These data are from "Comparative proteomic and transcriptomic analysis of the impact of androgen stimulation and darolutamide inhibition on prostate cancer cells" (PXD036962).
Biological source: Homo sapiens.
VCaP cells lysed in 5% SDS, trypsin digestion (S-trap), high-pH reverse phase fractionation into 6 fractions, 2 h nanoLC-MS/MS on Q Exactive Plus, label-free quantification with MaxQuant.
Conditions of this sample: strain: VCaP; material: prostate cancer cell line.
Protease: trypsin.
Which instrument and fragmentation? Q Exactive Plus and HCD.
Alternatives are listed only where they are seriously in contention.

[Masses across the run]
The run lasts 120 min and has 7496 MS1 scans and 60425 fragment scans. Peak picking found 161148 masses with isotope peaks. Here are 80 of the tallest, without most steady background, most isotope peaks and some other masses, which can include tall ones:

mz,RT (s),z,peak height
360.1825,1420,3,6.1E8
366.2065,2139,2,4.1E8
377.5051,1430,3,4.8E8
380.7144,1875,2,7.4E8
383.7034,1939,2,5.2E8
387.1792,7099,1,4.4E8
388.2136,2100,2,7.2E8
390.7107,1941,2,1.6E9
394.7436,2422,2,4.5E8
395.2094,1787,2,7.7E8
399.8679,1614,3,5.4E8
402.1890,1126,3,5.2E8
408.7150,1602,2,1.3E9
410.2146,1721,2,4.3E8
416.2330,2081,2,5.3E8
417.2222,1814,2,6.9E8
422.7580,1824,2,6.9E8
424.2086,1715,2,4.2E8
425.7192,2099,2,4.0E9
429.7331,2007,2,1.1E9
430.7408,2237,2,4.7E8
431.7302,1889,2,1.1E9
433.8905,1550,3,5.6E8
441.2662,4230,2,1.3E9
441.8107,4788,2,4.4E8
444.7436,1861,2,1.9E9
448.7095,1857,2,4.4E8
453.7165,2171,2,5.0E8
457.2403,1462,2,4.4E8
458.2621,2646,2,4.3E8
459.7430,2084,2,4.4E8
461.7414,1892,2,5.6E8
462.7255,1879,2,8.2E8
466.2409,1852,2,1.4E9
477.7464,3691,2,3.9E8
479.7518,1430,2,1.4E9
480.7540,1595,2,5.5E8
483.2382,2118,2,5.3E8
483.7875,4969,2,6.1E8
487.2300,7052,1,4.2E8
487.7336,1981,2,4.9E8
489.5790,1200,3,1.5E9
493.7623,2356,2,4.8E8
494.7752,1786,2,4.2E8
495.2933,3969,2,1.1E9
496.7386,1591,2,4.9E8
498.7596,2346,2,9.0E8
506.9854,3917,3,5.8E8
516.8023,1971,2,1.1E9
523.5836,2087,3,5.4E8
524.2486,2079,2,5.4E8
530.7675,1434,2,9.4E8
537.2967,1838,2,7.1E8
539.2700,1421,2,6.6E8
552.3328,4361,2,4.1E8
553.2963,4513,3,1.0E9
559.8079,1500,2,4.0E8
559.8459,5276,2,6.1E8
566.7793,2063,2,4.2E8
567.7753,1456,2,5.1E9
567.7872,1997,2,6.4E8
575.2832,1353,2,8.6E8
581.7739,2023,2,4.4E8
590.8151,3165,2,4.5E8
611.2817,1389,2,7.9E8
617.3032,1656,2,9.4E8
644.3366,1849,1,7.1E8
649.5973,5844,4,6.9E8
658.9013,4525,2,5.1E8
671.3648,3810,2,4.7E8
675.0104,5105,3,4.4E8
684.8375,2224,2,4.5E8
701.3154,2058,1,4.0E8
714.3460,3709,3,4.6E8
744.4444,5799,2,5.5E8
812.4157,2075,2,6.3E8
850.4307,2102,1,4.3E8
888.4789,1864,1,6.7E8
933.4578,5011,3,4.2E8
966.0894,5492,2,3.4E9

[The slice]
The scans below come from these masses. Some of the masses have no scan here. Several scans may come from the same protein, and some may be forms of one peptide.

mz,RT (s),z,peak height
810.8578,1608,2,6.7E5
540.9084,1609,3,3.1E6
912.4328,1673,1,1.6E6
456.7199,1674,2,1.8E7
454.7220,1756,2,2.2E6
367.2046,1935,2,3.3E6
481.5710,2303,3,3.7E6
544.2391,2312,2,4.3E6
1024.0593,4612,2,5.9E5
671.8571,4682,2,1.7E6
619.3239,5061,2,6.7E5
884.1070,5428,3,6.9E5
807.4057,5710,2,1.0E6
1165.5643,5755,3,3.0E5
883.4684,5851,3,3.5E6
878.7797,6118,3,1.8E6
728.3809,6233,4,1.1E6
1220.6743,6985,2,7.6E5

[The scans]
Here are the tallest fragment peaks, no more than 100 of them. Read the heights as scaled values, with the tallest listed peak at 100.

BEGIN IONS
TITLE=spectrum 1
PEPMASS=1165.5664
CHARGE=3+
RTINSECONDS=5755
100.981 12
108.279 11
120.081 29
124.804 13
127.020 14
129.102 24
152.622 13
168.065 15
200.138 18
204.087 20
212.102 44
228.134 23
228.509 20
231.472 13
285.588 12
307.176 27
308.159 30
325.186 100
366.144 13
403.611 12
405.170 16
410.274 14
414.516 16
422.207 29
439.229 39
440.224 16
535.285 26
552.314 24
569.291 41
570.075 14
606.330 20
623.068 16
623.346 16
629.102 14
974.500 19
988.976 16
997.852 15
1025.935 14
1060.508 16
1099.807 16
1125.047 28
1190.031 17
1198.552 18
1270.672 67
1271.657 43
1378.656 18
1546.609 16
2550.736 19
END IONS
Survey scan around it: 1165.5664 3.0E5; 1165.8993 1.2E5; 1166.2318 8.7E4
Assignments: y(5) 569.291 | y(12) 1270.672 | y(21)++ 1125.047 | b(2) 212.102 | b(3) 325.186 | b(4) 439.229 | b(5) 552.314 | b(6) 623.346 | y(1)-H2O 129.102 | b(3)-H2O 307.176 | b(3)-NH3 308.159 | b(4)-NH3 422.207 | b(5)-NH3 535.285 | b(6)-NH3 606.330 | int LN-CO 200.138 | int LN 228.134 | int MFS 366.144 | immonium F 120.081
Plausible peptides:
1. NPLNLADLDMFSSVNC[+57.0215]SSEKPLSFSAVFSTSK picked at isotope +2, probability 0.85

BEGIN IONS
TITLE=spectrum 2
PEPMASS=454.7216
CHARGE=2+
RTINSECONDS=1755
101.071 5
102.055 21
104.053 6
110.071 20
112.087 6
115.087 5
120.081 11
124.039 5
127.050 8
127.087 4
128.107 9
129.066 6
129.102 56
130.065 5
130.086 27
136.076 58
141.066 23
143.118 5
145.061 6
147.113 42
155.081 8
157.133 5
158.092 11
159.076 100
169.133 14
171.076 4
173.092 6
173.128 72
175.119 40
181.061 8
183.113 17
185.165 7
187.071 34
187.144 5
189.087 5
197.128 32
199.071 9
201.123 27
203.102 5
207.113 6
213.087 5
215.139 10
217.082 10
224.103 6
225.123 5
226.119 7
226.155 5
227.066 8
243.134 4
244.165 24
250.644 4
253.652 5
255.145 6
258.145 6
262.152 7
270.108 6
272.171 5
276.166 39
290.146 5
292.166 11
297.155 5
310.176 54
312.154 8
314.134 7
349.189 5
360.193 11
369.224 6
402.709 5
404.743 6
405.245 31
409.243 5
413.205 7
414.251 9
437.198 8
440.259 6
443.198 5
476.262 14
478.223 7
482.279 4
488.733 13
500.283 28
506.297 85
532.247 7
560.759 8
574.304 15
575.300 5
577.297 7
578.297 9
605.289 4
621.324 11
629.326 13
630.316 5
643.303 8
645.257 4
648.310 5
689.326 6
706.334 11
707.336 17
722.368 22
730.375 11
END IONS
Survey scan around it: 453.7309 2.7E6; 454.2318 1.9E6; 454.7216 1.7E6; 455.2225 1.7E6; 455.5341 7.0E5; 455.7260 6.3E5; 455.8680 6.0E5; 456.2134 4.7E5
Assignments: y(1) 147.113 | y(2) 310.176 | y(3) 409.243 | y(4) 506.297 | y(4)++ 253.652 | y(5) 621.324 | y(6) 722.368 | b(2) 187.071 | y(1)-H2O 129.102 | y(1)-NH3 130.086 | y(2)-H2O 292.166 | b(3)-H2O 270.108 | a(2) 159.076 | int DPV 312.154 | int TDP 314.134 | int PVY 360.193 | int TDPV 413.205 | immonium Y 136.076
Plausible peptides:
1. DATDPVYK, probability 0.99

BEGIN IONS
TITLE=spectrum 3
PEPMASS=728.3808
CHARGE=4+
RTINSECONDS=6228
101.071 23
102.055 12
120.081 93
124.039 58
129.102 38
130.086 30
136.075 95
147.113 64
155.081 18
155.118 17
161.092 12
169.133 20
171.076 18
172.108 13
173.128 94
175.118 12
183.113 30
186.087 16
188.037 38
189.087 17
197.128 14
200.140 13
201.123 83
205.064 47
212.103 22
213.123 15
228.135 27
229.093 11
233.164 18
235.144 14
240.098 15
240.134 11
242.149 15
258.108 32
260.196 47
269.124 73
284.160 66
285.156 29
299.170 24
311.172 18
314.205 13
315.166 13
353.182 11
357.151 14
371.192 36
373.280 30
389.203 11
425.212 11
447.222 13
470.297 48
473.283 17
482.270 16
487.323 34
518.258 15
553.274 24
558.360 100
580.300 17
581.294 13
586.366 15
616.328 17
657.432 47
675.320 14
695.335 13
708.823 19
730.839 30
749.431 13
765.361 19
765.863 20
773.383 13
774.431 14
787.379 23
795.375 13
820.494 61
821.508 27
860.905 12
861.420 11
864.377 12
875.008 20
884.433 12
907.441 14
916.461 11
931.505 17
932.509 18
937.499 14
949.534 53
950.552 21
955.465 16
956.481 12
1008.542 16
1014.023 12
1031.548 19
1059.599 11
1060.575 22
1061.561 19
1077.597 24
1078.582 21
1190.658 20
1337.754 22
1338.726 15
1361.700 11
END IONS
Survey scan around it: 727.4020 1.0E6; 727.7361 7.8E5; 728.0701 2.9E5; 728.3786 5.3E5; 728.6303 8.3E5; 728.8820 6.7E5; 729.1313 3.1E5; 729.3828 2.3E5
Assignments: nothing assigned
Plausible peptides: no peptide assigned

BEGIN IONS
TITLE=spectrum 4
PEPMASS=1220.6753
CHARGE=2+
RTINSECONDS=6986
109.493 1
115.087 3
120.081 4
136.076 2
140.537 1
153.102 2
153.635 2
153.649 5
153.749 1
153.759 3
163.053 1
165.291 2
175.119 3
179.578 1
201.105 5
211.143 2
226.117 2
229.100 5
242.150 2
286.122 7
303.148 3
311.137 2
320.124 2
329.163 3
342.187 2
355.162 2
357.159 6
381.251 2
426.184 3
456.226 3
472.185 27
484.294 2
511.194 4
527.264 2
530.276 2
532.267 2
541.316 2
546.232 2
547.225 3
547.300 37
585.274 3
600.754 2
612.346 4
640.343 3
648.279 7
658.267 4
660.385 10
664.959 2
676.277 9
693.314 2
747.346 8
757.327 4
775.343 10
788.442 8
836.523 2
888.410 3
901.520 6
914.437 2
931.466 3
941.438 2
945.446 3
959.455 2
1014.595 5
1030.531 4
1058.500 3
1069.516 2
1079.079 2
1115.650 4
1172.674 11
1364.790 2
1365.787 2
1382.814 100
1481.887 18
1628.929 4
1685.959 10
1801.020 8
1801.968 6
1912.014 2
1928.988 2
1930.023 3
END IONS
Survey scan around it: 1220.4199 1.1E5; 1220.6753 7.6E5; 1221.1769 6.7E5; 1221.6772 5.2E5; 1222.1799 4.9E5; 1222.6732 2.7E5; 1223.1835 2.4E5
Assignments: y(1) 175.119 | y(4) 547.300 | y(5) 660.385 | y(6) 788.442 | y(7) 901.520 | y(8) 1014.595 | y(9) 1115.650 | y(10) 1172.674 | y(12) 1382.814 | y(13) 1481.887 | y(14) 1628.929 | y(15) 1685.959 | y(16) 1801.020 | y(20)++ 1079.079 | b(4) 381.251 | b(7) 640.343 | b(10) 959.455 | y(4)-NH3 530.276 | y(12)-H2O 1364.790 | y(12)-NH3 1365.787 | y(18)-NH3 1912.014 | b(2)-H2O 153.102 | b(10)-H2O 941.438 | a(10) 931.466 | int PM-CO 201.105 | int LP 211.143 | int PQ 226.117 | int PM 229.100 | int LQ 242.150 | int PMG 286.122 | int DGF 320.124 | int LPM 342.187 | int PMGA 357.159 | int PMGAD 472.185 | immonium F 120.081
Plausible peptides:
1. LGLPMGADGFVPLGTLLQLPQFR, probability 0.99

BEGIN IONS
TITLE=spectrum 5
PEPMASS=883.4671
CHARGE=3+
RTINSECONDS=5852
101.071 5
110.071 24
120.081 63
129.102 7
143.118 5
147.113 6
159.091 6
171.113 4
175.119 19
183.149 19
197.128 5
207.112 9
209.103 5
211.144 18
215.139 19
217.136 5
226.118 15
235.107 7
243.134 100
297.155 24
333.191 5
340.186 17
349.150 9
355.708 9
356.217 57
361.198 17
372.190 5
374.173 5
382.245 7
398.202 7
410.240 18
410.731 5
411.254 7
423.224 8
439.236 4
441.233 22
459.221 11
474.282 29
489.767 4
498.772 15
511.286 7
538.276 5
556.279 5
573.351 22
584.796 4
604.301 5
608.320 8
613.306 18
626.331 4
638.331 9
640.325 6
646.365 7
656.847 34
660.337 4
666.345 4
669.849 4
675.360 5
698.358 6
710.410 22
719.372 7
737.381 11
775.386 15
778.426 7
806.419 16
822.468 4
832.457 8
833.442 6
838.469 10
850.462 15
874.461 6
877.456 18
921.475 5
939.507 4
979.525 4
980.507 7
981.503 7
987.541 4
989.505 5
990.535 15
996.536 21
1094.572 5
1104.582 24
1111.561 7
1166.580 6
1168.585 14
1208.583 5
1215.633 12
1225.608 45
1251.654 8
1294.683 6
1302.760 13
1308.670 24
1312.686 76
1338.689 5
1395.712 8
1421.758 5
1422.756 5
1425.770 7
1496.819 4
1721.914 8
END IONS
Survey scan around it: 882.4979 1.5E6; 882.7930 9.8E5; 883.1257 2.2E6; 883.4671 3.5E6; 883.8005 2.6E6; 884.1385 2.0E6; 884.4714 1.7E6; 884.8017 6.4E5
Assignments: y(1) 147.113 | y(2) 333.191 | y(5) 638.331 | y(6) 775.386 | y(7) 874.461 | y(8) 987.541 | y(10) 1215.633 | y(10)++ 608.320 | y(11) 1312.686 | y(11)++ 656.847 | y(12) 1425.770 | y(13) 1496.819 | y(15) 1721.914 | b(2) 243.134 | b(3) 356.217 | b(22)++ 1251.654 | y(1)-H2O 129.102 | y(11)-H2O 1294.683 | a(2) 215.139 | int PQA 297.155 | int PLE 340.186 | int ELM 374.173 | int TPQA 398.202 | int PQAL 410.240 | int LPPM 439.236 | int PLET 441.233 | int PLETPQ 666.345 | int PPMLVH 675.360 | immonium Q 101.071 | immonium H 110.071 | immonium F 120.081 | immonium W 159.091
Plausible peptides:
1. LELMPLETPQALPPMLVHGTFWK, probability 0.90

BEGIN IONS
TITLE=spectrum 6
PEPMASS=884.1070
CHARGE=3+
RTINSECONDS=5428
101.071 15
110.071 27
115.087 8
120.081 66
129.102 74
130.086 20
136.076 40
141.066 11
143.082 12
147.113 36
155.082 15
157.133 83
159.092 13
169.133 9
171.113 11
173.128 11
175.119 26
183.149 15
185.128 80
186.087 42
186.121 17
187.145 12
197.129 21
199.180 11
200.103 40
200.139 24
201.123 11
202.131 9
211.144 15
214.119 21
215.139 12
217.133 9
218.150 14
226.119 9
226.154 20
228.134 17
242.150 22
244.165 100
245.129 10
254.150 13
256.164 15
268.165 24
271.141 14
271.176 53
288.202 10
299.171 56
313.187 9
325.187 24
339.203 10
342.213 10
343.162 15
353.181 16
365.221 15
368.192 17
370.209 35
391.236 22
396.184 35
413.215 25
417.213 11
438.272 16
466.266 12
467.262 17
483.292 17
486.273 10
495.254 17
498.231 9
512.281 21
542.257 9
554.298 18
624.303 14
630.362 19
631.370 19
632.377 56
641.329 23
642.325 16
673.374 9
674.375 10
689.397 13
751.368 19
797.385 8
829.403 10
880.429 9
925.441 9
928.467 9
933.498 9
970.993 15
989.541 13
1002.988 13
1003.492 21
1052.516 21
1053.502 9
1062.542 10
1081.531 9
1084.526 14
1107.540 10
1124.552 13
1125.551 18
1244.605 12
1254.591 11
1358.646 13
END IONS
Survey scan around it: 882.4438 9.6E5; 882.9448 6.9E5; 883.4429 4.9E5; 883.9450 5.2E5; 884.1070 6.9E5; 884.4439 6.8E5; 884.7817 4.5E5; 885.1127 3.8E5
Assignments: y(1) 147.113 | y(2) 244.165 | y(3) 391.236 | y(4) 554.298 | y(6) 797.385 | y(7) 925.441 | y(17)++ 1002.988 | y(18)++ 1084.526 | b(2) 185.128 | b(3) 256.164 | b(4) 370.209 | b(5) 483.292 | y(1)-H2O 129.102 | y(1)-NH3 130.086 | y(2)-H2O 226.154 | y(9)-CH4SO 1107.540 | y(10)-CH4SO 1244.605 | y(11)-CH4SO 1358.646 | y(17)-CH4SO++ 970.993 | y(18)-CH4SO++ 1052.516 | b(4)-NH3 353.181 | b(5)-NH3 466.266 | a(2) 157.133 | a(4) 342.213 | int GPL 268.165 | int IAN 299.171 | immonium Q 101.071 | immonium H 110.071 | immonium F 120.081 | immonium Y 136.076 | y(17)++ isotope 1003.492
Plausible peptides:
1. AIANLYGPLMALNHM[+15.9949]VQQDYFPK, probability 0.75
2. AIANLYGPLM[+15.9949]ALNHMVQQDYFPK, probability 0.20
The site of the modification is ambiguous.

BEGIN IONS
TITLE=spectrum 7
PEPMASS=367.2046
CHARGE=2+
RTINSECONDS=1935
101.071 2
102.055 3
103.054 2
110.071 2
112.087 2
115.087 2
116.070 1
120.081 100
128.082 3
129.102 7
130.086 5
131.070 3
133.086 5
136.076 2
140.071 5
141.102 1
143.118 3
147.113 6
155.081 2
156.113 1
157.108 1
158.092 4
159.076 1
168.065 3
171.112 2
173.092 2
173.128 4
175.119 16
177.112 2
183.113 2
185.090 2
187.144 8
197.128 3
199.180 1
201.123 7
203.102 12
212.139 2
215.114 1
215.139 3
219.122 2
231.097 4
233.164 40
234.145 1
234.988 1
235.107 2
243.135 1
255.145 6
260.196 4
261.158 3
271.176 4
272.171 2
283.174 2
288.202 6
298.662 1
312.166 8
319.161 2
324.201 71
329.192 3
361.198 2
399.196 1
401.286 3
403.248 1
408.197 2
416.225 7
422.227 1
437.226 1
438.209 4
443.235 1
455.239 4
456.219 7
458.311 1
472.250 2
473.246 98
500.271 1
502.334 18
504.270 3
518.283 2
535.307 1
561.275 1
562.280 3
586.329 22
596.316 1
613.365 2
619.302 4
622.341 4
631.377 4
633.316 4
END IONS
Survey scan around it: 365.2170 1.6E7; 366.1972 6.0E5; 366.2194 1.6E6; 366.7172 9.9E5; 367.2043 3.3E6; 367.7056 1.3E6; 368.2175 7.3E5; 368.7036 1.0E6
Assignments: y(1) 175.119 | y(2) 272.171 | y(3) 329.192 | y(4) 416.225 | y(5) 473.246 | y(6) 586.329 | b(2) 261.158 | y(1)-H2O 157.108 | y(1)-NH3 158.092 | y(2)-NH3 255.145 | y(3)-NH3 312.166 | y(4)-NH3 399.196 | y(5)-H2O 455.239 | y(5)-NH3 456.219 | a(2) 233.164 | int LG-CO 143.118 | int GP 155.081 | int LG 171.112 | immonium R-NH3 112.087 | immonium F 120.081
Plausible peptides:
1. FLGSGPR, probability 0.99

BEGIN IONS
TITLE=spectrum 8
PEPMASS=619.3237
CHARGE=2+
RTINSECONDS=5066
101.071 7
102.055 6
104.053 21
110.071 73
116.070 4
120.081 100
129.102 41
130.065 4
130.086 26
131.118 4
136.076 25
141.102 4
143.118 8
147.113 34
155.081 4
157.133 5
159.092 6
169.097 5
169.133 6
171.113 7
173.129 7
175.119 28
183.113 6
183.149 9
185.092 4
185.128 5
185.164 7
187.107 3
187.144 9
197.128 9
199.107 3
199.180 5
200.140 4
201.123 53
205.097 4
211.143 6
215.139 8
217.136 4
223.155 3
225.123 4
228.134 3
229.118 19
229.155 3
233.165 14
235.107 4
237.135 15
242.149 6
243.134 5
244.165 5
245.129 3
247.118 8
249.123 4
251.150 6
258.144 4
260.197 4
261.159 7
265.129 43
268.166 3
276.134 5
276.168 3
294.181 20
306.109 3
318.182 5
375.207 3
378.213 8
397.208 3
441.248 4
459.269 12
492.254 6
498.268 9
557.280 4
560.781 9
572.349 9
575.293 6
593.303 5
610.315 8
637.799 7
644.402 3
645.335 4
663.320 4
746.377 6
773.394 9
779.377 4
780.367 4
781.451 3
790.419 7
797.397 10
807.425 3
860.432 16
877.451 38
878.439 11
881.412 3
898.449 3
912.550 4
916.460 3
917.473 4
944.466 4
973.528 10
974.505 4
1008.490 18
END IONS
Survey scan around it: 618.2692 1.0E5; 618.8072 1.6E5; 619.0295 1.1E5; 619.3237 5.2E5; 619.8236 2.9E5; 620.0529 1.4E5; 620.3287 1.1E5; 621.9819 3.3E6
Assignments: y(1) 147.113 | y(2) 294.181 | y(3) 441.248 | y(4) 498.268 | y(5) 645.335 | y(6) 746.377 | y(7) 860.432 | y(8) 973.528 | b(2) 265.129 | b(3) 378.213 | b(4) 492.254 | b(5) 593.303 | b(7) 797.397 | b(8) 944.466 | y(1)-H2O 129.102 | y(1)-NH3 130.086 | y(2)-H2O 276.168 | b(2)-H2O 247.118 | b(5)-H2O 575.293 | b(7)-H2O 779.377 | b(7)-NH3 780.367 | a(2) 237.135 | a(8) 916.460 | parent-H2O++ 610.315 | int LN-CO 200.140 | int FG 205.097 | int HL-CO 223.155 | int LN 228.134 | int TF 249.123 | int HL 251.150 | immonium H 110.071 | immonium F 120.081
Plausible peptides:
1. [+27.9949]-VHLNTFGFFK, probability 0.90

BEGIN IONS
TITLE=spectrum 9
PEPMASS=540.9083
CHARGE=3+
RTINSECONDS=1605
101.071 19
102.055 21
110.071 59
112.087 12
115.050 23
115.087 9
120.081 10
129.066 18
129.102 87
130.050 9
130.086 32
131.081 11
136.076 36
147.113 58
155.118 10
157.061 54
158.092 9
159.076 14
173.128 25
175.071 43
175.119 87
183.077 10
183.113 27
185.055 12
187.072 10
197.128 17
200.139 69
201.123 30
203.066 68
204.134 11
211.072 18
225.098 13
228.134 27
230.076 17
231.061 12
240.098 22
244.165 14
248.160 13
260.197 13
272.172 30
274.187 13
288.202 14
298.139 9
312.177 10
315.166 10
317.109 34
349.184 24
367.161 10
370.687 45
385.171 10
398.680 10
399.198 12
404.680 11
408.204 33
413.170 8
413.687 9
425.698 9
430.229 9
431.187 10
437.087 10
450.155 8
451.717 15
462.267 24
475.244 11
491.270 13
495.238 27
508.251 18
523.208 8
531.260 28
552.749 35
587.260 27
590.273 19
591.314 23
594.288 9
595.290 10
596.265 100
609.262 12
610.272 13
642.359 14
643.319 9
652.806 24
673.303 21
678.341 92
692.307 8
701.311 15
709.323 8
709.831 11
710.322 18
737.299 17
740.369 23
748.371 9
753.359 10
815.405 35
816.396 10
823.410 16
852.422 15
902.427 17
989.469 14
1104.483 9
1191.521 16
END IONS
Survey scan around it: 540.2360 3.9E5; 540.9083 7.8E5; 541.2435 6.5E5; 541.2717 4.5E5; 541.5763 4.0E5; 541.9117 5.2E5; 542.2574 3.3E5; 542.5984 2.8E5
Assignments: y(1) 175.119 | y(3) 349.184 | y(4) 462.267 | y(5) 591.314 | y(6) 678.341 | y(7) 815.405 | y(7)++ 408.204 | y(8) 902.427 | y(8)++ 451.717 | y(9) 989.469 | y(9)++ 495.238 | y(10) 1104.483 | y(10)++ 552.749 | y(11) 1191.521 | y(11)++ 596.265 | y(12)++ 652.806 | y(13)++ 709.831 | b(2) 203.066 | b(3) 317.109 | y(1)-NH3 158.092 | y(7)-H2O++ 399.198 | y(11)-H2O++ 587.260 | y(13)-NH3++ 701.311 | b(2)-H2O 185.055 | b(4)-NH3 413.170 | a(2) 175.071 | int NLS 315.166 | immonium E 102.055 | immonium H 110.071 | immonium R-NH3 112.087
Plausible peptides:
1. SDNLSDSSHSEISSR, probability 0.99

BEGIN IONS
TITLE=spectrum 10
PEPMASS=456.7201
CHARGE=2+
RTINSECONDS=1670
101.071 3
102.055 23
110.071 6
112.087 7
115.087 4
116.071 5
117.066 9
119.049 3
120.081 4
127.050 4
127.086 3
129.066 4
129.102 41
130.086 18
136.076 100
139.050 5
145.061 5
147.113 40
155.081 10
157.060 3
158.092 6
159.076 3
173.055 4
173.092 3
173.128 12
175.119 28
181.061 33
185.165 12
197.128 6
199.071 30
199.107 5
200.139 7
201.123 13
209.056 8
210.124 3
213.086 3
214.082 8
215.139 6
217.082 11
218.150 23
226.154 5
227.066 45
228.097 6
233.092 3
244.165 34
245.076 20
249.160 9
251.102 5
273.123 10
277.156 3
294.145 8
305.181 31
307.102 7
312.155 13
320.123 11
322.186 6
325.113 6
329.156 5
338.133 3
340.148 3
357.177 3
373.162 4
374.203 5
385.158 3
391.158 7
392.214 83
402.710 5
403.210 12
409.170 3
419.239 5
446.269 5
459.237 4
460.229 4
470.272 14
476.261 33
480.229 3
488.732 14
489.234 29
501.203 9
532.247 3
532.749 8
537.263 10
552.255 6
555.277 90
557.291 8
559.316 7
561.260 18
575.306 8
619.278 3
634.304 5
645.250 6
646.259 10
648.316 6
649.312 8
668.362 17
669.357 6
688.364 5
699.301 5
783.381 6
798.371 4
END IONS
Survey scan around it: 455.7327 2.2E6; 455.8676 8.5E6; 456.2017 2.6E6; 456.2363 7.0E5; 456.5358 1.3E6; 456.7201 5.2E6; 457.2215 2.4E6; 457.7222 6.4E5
Assignments: y(1) 147.113 | y(2) 218.150 | y(3) 305.181 | y(4) 392.214 | y(5) 555.277 | y(6) 668.362 | y(7) 783.381 | b(2) 245.076 | y(1)-H2O 129.102 | y(1)-NH3 130.086 | y(2)-H2O 200.139 | y(2)-NH3 201.123 | y(4)-H2O 374.203 | y(5)-H2O 537.263 | b(2)-H2O 227.066 | b(3)-H2O 340.148 | a(1) 102.055 | a(2) 217.082 | int SA 159.076 | int YS-H2O 233.092 | int IY-CO 249.160 | int YS 251.102 | int IY 277.156 | int YSS-H2O 320.123 | int YSS 338.133 | int YSSA 409.170 | immonium Y 136.076
Plausible peptides:
1. EDIYSSAK, probability 0.99

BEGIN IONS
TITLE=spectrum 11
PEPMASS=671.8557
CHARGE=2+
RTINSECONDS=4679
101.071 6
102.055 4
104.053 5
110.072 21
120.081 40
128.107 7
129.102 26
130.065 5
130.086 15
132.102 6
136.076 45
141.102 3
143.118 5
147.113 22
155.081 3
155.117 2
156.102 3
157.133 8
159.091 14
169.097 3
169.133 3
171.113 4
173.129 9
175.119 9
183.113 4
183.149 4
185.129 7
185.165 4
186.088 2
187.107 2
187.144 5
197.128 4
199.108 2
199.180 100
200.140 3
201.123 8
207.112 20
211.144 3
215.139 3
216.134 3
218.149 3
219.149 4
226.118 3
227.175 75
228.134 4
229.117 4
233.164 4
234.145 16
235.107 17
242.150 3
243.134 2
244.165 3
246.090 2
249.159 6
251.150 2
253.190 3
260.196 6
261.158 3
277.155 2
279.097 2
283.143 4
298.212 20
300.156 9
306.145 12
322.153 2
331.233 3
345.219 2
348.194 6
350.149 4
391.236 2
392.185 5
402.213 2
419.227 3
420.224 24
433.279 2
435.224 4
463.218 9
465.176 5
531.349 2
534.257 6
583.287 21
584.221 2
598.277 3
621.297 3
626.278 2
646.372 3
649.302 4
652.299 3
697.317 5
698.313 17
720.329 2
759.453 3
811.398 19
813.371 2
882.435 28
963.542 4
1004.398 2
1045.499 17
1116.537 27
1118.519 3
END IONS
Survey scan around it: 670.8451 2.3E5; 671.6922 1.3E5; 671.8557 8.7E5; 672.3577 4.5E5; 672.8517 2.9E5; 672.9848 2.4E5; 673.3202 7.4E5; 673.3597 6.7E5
Assignments: y(1) 147.113 | y(2) 234.145 | y(3) 420.224 | y(4) 583.287 | y(5) 698.313 | y(6) 811.398 | y(7) 882.435 | y(8) 1045.499 | y(9) 1116.537 | b(2) 227.175 | b(3) 298.212 | y(1)-H2O 129.102 | y(1)-NH3 130.086 | y(2)-H2O 216.134 | y(3)-H2O 402.213 | a(2) 199.180 | int LA-CO 157.133 | int LA 185.129 | int LD-CO 201.123 | int AY-CO 207.112 | int LD 229.117 | int AY 235.107 | int DY 279.097 | int ALD 300.156 | int AYA 306.145 | int YW-CO 322.153 | int LAY 348.194 | int YW 350.149 | int LDY 392.185 | int LAYA 419.227 | int YALD 463.218 | int DYW 465.176 | immonium Y 136.076 | immonium W 159.091
Plausible peptides:
1. LLAYALDYWSK, probability 0.99

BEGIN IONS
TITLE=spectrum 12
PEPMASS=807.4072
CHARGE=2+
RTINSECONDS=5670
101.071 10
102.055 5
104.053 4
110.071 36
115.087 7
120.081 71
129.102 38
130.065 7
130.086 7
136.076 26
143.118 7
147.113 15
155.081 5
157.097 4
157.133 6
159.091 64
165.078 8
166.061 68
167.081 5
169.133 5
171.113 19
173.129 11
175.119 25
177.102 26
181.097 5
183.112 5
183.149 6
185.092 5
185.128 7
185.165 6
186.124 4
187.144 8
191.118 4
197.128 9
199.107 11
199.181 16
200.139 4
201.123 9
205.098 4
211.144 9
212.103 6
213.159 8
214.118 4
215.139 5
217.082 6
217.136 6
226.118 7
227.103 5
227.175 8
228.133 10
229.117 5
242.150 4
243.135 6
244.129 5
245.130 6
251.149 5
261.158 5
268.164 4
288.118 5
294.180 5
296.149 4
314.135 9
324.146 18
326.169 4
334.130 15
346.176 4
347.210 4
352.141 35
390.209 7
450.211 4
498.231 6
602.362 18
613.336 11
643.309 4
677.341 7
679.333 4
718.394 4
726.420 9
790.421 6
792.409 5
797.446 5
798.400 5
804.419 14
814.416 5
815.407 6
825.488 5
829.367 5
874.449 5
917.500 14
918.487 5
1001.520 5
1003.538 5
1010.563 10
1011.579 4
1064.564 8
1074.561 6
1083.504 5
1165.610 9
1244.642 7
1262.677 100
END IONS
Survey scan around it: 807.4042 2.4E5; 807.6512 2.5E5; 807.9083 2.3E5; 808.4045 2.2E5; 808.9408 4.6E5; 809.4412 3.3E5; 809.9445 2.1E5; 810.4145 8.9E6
Assignments: y(1) 175.119 | y(4) 390.209 | y(6) 602.362 | y(8) 804.419 | y(9) 917.500 | y(10) 1064.564 | y(11) 1165.610 | y(12) 1262.677 | b(1) 166.061 | b(2) 352.141 | b(2)-H2O 334.130 | a(2) 324.146 | parent-H2O++ 798.400 | int VG-CO 129.102 | int VG 157.097 | int PT-CO 171.113 | int IS-CO 173.129 | int PT-H2O 181.097 | int IS-H2O 183.112 | int IV-CO 185.165 | int PT 199.107 | int IS 201.123 | int IV 213.159 | int VGA 228.133 | int DI 229.117 | int FI 261.158 | int PTF 346.176 | immonium H 110.071 | immonium F 120.081 | immonium W 159.091
Plausible peptides:
1. [+27.9949]-HWPTFISDIVGASR, probability 0.85

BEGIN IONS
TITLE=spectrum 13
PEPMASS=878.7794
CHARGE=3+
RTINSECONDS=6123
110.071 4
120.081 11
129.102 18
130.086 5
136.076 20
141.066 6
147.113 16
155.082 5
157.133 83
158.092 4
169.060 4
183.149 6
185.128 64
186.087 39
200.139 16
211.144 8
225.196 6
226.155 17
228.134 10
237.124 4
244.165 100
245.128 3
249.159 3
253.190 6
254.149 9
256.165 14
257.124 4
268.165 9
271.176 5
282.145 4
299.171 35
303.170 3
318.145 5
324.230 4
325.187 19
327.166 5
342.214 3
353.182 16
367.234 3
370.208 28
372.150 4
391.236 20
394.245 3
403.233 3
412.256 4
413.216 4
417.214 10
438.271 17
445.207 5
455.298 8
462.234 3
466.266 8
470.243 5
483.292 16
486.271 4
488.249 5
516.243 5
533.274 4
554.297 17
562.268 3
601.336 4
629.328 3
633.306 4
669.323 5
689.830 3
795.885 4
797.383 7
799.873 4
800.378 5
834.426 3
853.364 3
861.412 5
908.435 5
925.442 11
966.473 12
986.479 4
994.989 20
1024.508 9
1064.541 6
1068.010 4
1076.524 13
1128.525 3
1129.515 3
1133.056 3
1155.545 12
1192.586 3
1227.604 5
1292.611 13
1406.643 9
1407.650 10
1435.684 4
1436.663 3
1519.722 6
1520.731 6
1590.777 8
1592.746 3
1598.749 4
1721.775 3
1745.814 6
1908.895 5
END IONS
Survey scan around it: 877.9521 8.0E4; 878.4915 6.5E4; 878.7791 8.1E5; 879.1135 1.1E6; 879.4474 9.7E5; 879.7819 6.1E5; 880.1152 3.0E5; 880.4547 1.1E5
Assignments: y(1) 147.113 | y(2) 244.165 | y(3) 391.236 | y(4) 554.297 | y(5) 669.323 | y(6) 797.383 | y(7) 925.442 | y(8) 1024.508 | y(9) 1155.545 | y(10) 1292.611 | y(11) 1406.643 | y(12) 1519.722 | y(13) 1590.777 | y(13)++ 795.885 | y(14)++ 861.412 | y(16)++ 966.473 | y(17)++ 994.989 | y(18)++ 1076.524 | y(19)++ 1133.056 | b(2) 185.128 | b(3) 256.165 | b(4) 370.208 | b(5) 483.292 | y(1)-H2O 129.102 | y(1)-NH3 130.086 | y(2)-H2O 226.155 | y(17)-NH3++ 986.479 | y(18)-NH3++ 1068.010 | b(4)-NH3 353.182 | b(5)-NH3 466.266 | b(6)-NH3 629.328 | a(2) 157.133 | a(4) 342.214 | a(5) 455.298 | int GP 155.082 | int AN-CO 158.092 | int PL-CO 183.149 | int AN 186.087 | int NL-CO 200.139 | int PL 211.144 | int NL 228.134 | int FP 245.128 | int QQ 257.124 | int GPL 268.165 | int IAN 299.171 | int YGP 318.145 | int QQD 372.150 | int IANL 412.256 | int ANLY 462.234 | immonium H 110.071 | immonium F 120.081 | immonium Y 136.076 | y(11) isotope 1407.650 | y(12) isotope 1520.731
Plausible peptides:
1. AIANLYGPLMALNHMVQQDYFPK, probability 0.99

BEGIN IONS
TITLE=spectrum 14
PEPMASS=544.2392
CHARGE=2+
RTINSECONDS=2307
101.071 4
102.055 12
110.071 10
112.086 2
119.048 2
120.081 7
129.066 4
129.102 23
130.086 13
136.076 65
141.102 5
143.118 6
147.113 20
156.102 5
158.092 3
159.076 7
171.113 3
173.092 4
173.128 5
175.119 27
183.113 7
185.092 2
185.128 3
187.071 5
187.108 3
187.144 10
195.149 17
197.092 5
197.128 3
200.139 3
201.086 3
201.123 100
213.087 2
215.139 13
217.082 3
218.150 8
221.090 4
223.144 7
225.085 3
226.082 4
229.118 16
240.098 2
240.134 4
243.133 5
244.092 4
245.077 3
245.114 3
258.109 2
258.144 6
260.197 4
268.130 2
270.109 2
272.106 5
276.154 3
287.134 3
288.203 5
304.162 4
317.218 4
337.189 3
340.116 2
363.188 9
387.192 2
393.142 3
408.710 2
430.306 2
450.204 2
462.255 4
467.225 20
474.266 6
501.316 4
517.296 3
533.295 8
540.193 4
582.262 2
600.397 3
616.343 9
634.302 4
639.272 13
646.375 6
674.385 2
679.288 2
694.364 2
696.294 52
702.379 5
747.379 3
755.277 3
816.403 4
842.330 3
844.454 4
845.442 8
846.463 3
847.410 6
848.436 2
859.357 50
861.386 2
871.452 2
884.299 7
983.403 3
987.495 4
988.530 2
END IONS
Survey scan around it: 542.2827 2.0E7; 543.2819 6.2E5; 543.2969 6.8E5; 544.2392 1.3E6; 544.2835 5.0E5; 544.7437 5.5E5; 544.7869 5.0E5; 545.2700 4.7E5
Assignments: y(1) 175.119 | y(2) 304.162 | y(3) 467.225 | y(5) 639.272 | y(6) 696.294 | y(7) 859.357 | b(2) 229.118 | y(1)-NH3 158.092 | y(2)-NH3 287.134 | y(7)-NH3 842.330 | a(2) 201.123 | int YG 221.090 | int YGGD 393.142 | immonium E 102.055 | immonium R-NH3 112.086 | immonium Y 136.076
Plausible peptides:
1. DIYGGDYER, probability 0.99

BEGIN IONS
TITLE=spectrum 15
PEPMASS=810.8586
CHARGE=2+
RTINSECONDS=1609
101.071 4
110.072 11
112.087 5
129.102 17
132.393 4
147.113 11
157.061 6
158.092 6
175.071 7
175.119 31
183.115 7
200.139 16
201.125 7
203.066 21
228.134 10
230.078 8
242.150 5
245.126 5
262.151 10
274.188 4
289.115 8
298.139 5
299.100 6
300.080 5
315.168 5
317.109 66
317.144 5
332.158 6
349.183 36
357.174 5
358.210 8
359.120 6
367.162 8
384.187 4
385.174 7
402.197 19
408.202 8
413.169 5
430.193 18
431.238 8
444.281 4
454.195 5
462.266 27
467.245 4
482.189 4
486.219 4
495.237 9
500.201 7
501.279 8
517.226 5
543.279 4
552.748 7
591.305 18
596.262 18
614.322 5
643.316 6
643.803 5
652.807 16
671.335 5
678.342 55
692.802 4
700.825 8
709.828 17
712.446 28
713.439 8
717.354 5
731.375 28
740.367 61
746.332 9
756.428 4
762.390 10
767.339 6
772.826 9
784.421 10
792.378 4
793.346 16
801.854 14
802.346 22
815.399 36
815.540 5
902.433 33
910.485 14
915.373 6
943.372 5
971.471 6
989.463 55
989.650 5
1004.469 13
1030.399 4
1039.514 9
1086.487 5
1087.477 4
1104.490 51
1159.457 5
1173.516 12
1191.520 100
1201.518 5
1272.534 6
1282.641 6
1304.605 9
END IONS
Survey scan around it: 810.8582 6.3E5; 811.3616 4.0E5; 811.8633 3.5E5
Same neutral mass as scan 9, at another charge and at about the same time. Recurring here: that scan's y(9), y(9)++, y(10), y(10)++, y(11), y(11)++, y(12)++ and y(13)++.
Assignments: y(1) 175.119 | y(2) 262.151 | y(3) 349.183 | y(4) 462.266 | y(5) 591.305 | y(6) 678.342 | y(7) 815.399 | y(7)++ 408.202 | y(8) 902.433 | y(9) 989.463 | y(9)++ 495.237 | y(10) 1104.490 | y(10)++ 552.748 | y(11) 1191.520 | y(11)++ 596.262 | y(12) 1304.605 | y(12)++ 652.807 | y(13)++ 709.828 | y(14)++ 767.339 | b(2) 203.066 | b(3) 317.109 | b(4) 430.193 | b(5) 517.226 | b(9) 943.372 | b(10) 1030.399 | b(11) 1159.457 | b(12) 1272.534 | y(1)-NH3 158.092 | y(2)-NH3 245.126 | y(3)-NH3 332.158 | y(10)-H2O 1086.487 | y(11)-H2O 1173.516 | y(12)-H2O++ 643.803 | y(13)-H2O++ 700.825 | b(3)-H2O 299.100 | b(3)-NH3 300.080 | b(4)-NH3 413.169 | b(5)-NH3 500.201 | a(2) 175.071 | a(3) 289.115 | a(4) 402.197 | a(9) 915.373 | parent-H2O++ 801.854 | parent-NH3++ 802.346 | int LS-H2O 183.115 | int NL-CO 200.139 | int LS 201.125 | int NL 228.134 | int DN 230.078 | int NLS 315.168 | immonium H 110.072 | immonium R-NH3 112.087
Plausible peptides:
1. SDNLSDSSHSEISSR, probability 0.99

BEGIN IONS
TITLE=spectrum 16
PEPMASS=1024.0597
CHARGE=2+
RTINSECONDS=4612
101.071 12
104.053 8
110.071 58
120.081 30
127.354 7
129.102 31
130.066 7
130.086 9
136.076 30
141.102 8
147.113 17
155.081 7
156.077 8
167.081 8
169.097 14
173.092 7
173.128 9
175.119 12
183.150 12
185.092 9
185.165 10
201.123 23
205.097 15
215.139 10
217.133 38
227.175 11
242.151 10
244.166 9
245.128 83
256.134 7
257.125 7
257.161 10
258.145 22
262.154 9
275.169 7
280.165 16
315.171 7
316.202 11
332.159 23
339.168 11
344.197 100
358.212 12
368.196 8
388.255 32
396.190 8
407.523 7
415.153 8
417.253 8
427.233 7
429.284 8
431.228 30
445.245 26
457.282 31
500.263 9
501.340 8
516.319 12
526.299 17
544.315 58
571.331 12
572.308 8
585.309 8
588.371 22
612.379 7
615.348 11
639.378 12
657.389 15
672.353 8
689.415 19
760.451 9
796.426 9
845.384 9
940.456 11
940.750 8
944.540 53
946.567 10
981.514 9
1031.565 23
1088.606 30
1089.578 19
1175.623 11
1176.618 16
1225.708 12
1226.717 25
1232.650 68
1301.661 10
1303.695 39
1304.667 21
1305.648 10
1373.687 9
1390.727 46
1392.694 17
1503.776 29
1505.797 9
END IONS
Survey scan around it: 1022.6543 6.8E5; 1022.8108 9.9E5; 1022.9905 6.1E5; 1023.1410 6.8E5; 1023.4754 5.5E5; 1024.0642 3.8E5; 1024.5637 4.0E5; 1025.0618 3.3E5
Assignments: y(1) 147.113 | y(2) 275.169 | y(3) 388.255 | y(4) 501.340 | y(5) 588.371 | y(6) 689.415 | y(7) 760.451 | y(9) 944.540 | y(10) 1031.565 | y(11) 1088.606 | y(12) 1175.623 | y(13) 1232.650 | y(14) 1303.695 | y(15) 1390.727 | y(16) 1503.776 | b(2) 201.123 | b(4) 445.245 | b(5) 544.315 | b(6) 657.389 | y(1)-H2O 129.102 | y(1)-NH3 130.086 | y(2)-H2O 257.161 | y(2)-NH3 258.145 | y(15)-NH3 1373.687 | b(3)-H2O 280.165 | b(4)-H2O 427.233 | b(5)-H2O 526.299 | b(6)-H2O 639.378 | a(2) 173.128 | a(5) 516.319 | int AT-H2O 155.081 | int SP-H2O 167.081 | int AT 173.092 | int SP 185.092 | int PF-CO 217.133 | int IL 227.175 | int LQ 242.151 | int PF 245.128 | int SPF 332.159 | int PFV 344.197 | int SPFV 431.228 | int PFVL 457.282 | int PFVLSA 615.348 | immonium Q 101.071 | immonium F 120.081
Plausible peptides:
1. LSPFVLSAGSGSPSATSILQK, probability 0.99

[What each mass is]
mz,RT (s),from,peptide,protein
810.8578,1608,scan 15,SDNLSDSSHSEISSR,RAPGEF6
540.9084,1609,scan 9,SDNLSDSSHSEISSR,RAPGEF6
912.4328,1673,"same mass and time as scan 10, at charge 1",EDIYSSAK,HSD17B11
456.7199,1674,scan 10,EDIYSSAK,HSD17B11
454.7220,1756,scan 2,DATDPVYK,RAPGEF6
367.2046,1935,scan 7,FLGSGPR,FH
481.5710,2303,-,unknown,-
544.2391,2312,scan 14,DIYGGDYER,PANK2 (or a close relative)
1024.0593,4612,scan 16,LSPFVLSAGSGSPSATSILQK,SYNRG
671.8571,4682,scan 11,LLAYALDYWSK,PANK2 (or a close relative)
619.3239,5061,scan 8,[+27.9949]-VHLNTFGFFK,GPR107
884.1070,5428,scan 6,AIANLYGPLMALNHM[+15.9949]VQQDYFPK (site uncertain),RANGAP1
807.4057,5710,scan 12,[+27.9949]-HWPTFISDIVGASR,XPO1
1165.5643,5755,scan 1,NPLNLADLDMFSSVNC[+57.0215]SSEKPLSFSAVFSTSK picked at isotope +2,SYNRG
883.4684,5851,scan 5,LELMPLETPQALPPMLVHGTFWK,TRPT1
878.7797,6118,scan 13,AIANLYGPLMALNHMVQQDYFPK,RANGAP1
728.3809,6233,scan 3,unknown,-
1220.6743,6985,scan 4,LGLPMGADGFVPLGTLLQLPQFR,TRPT1

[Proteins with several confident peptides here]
- Scans 1 and 16: 2 peptides of Synergin gamma (SYNRG, Q9UMZ2). These scans cover residues 610-641 and 908-928 of its 1314 residues.
- Scans 2, 9 and 15: 2 peptides of Rap guanine nucleotide exchange factor 6 (RAPGEF6, Q8TEU7). These scans cover residues 1258-1272 and 1470-1477 of its 1601 residues.
- Scans 4 and 5: 2 peptides of tRNA 2'-phosphotransferase 1 (TRPT1, Q86TN4). These scans cover residues 46-68 and 113-135 of its 253 residues.
- Scans 11 and 14: 2 peptides of Pantothenate kinase 2, mitochondrial (PANK2, Q9BZ23). These scans cover residues 452-460 and 533-543 of its 570 residues. Each could also come from a close relative.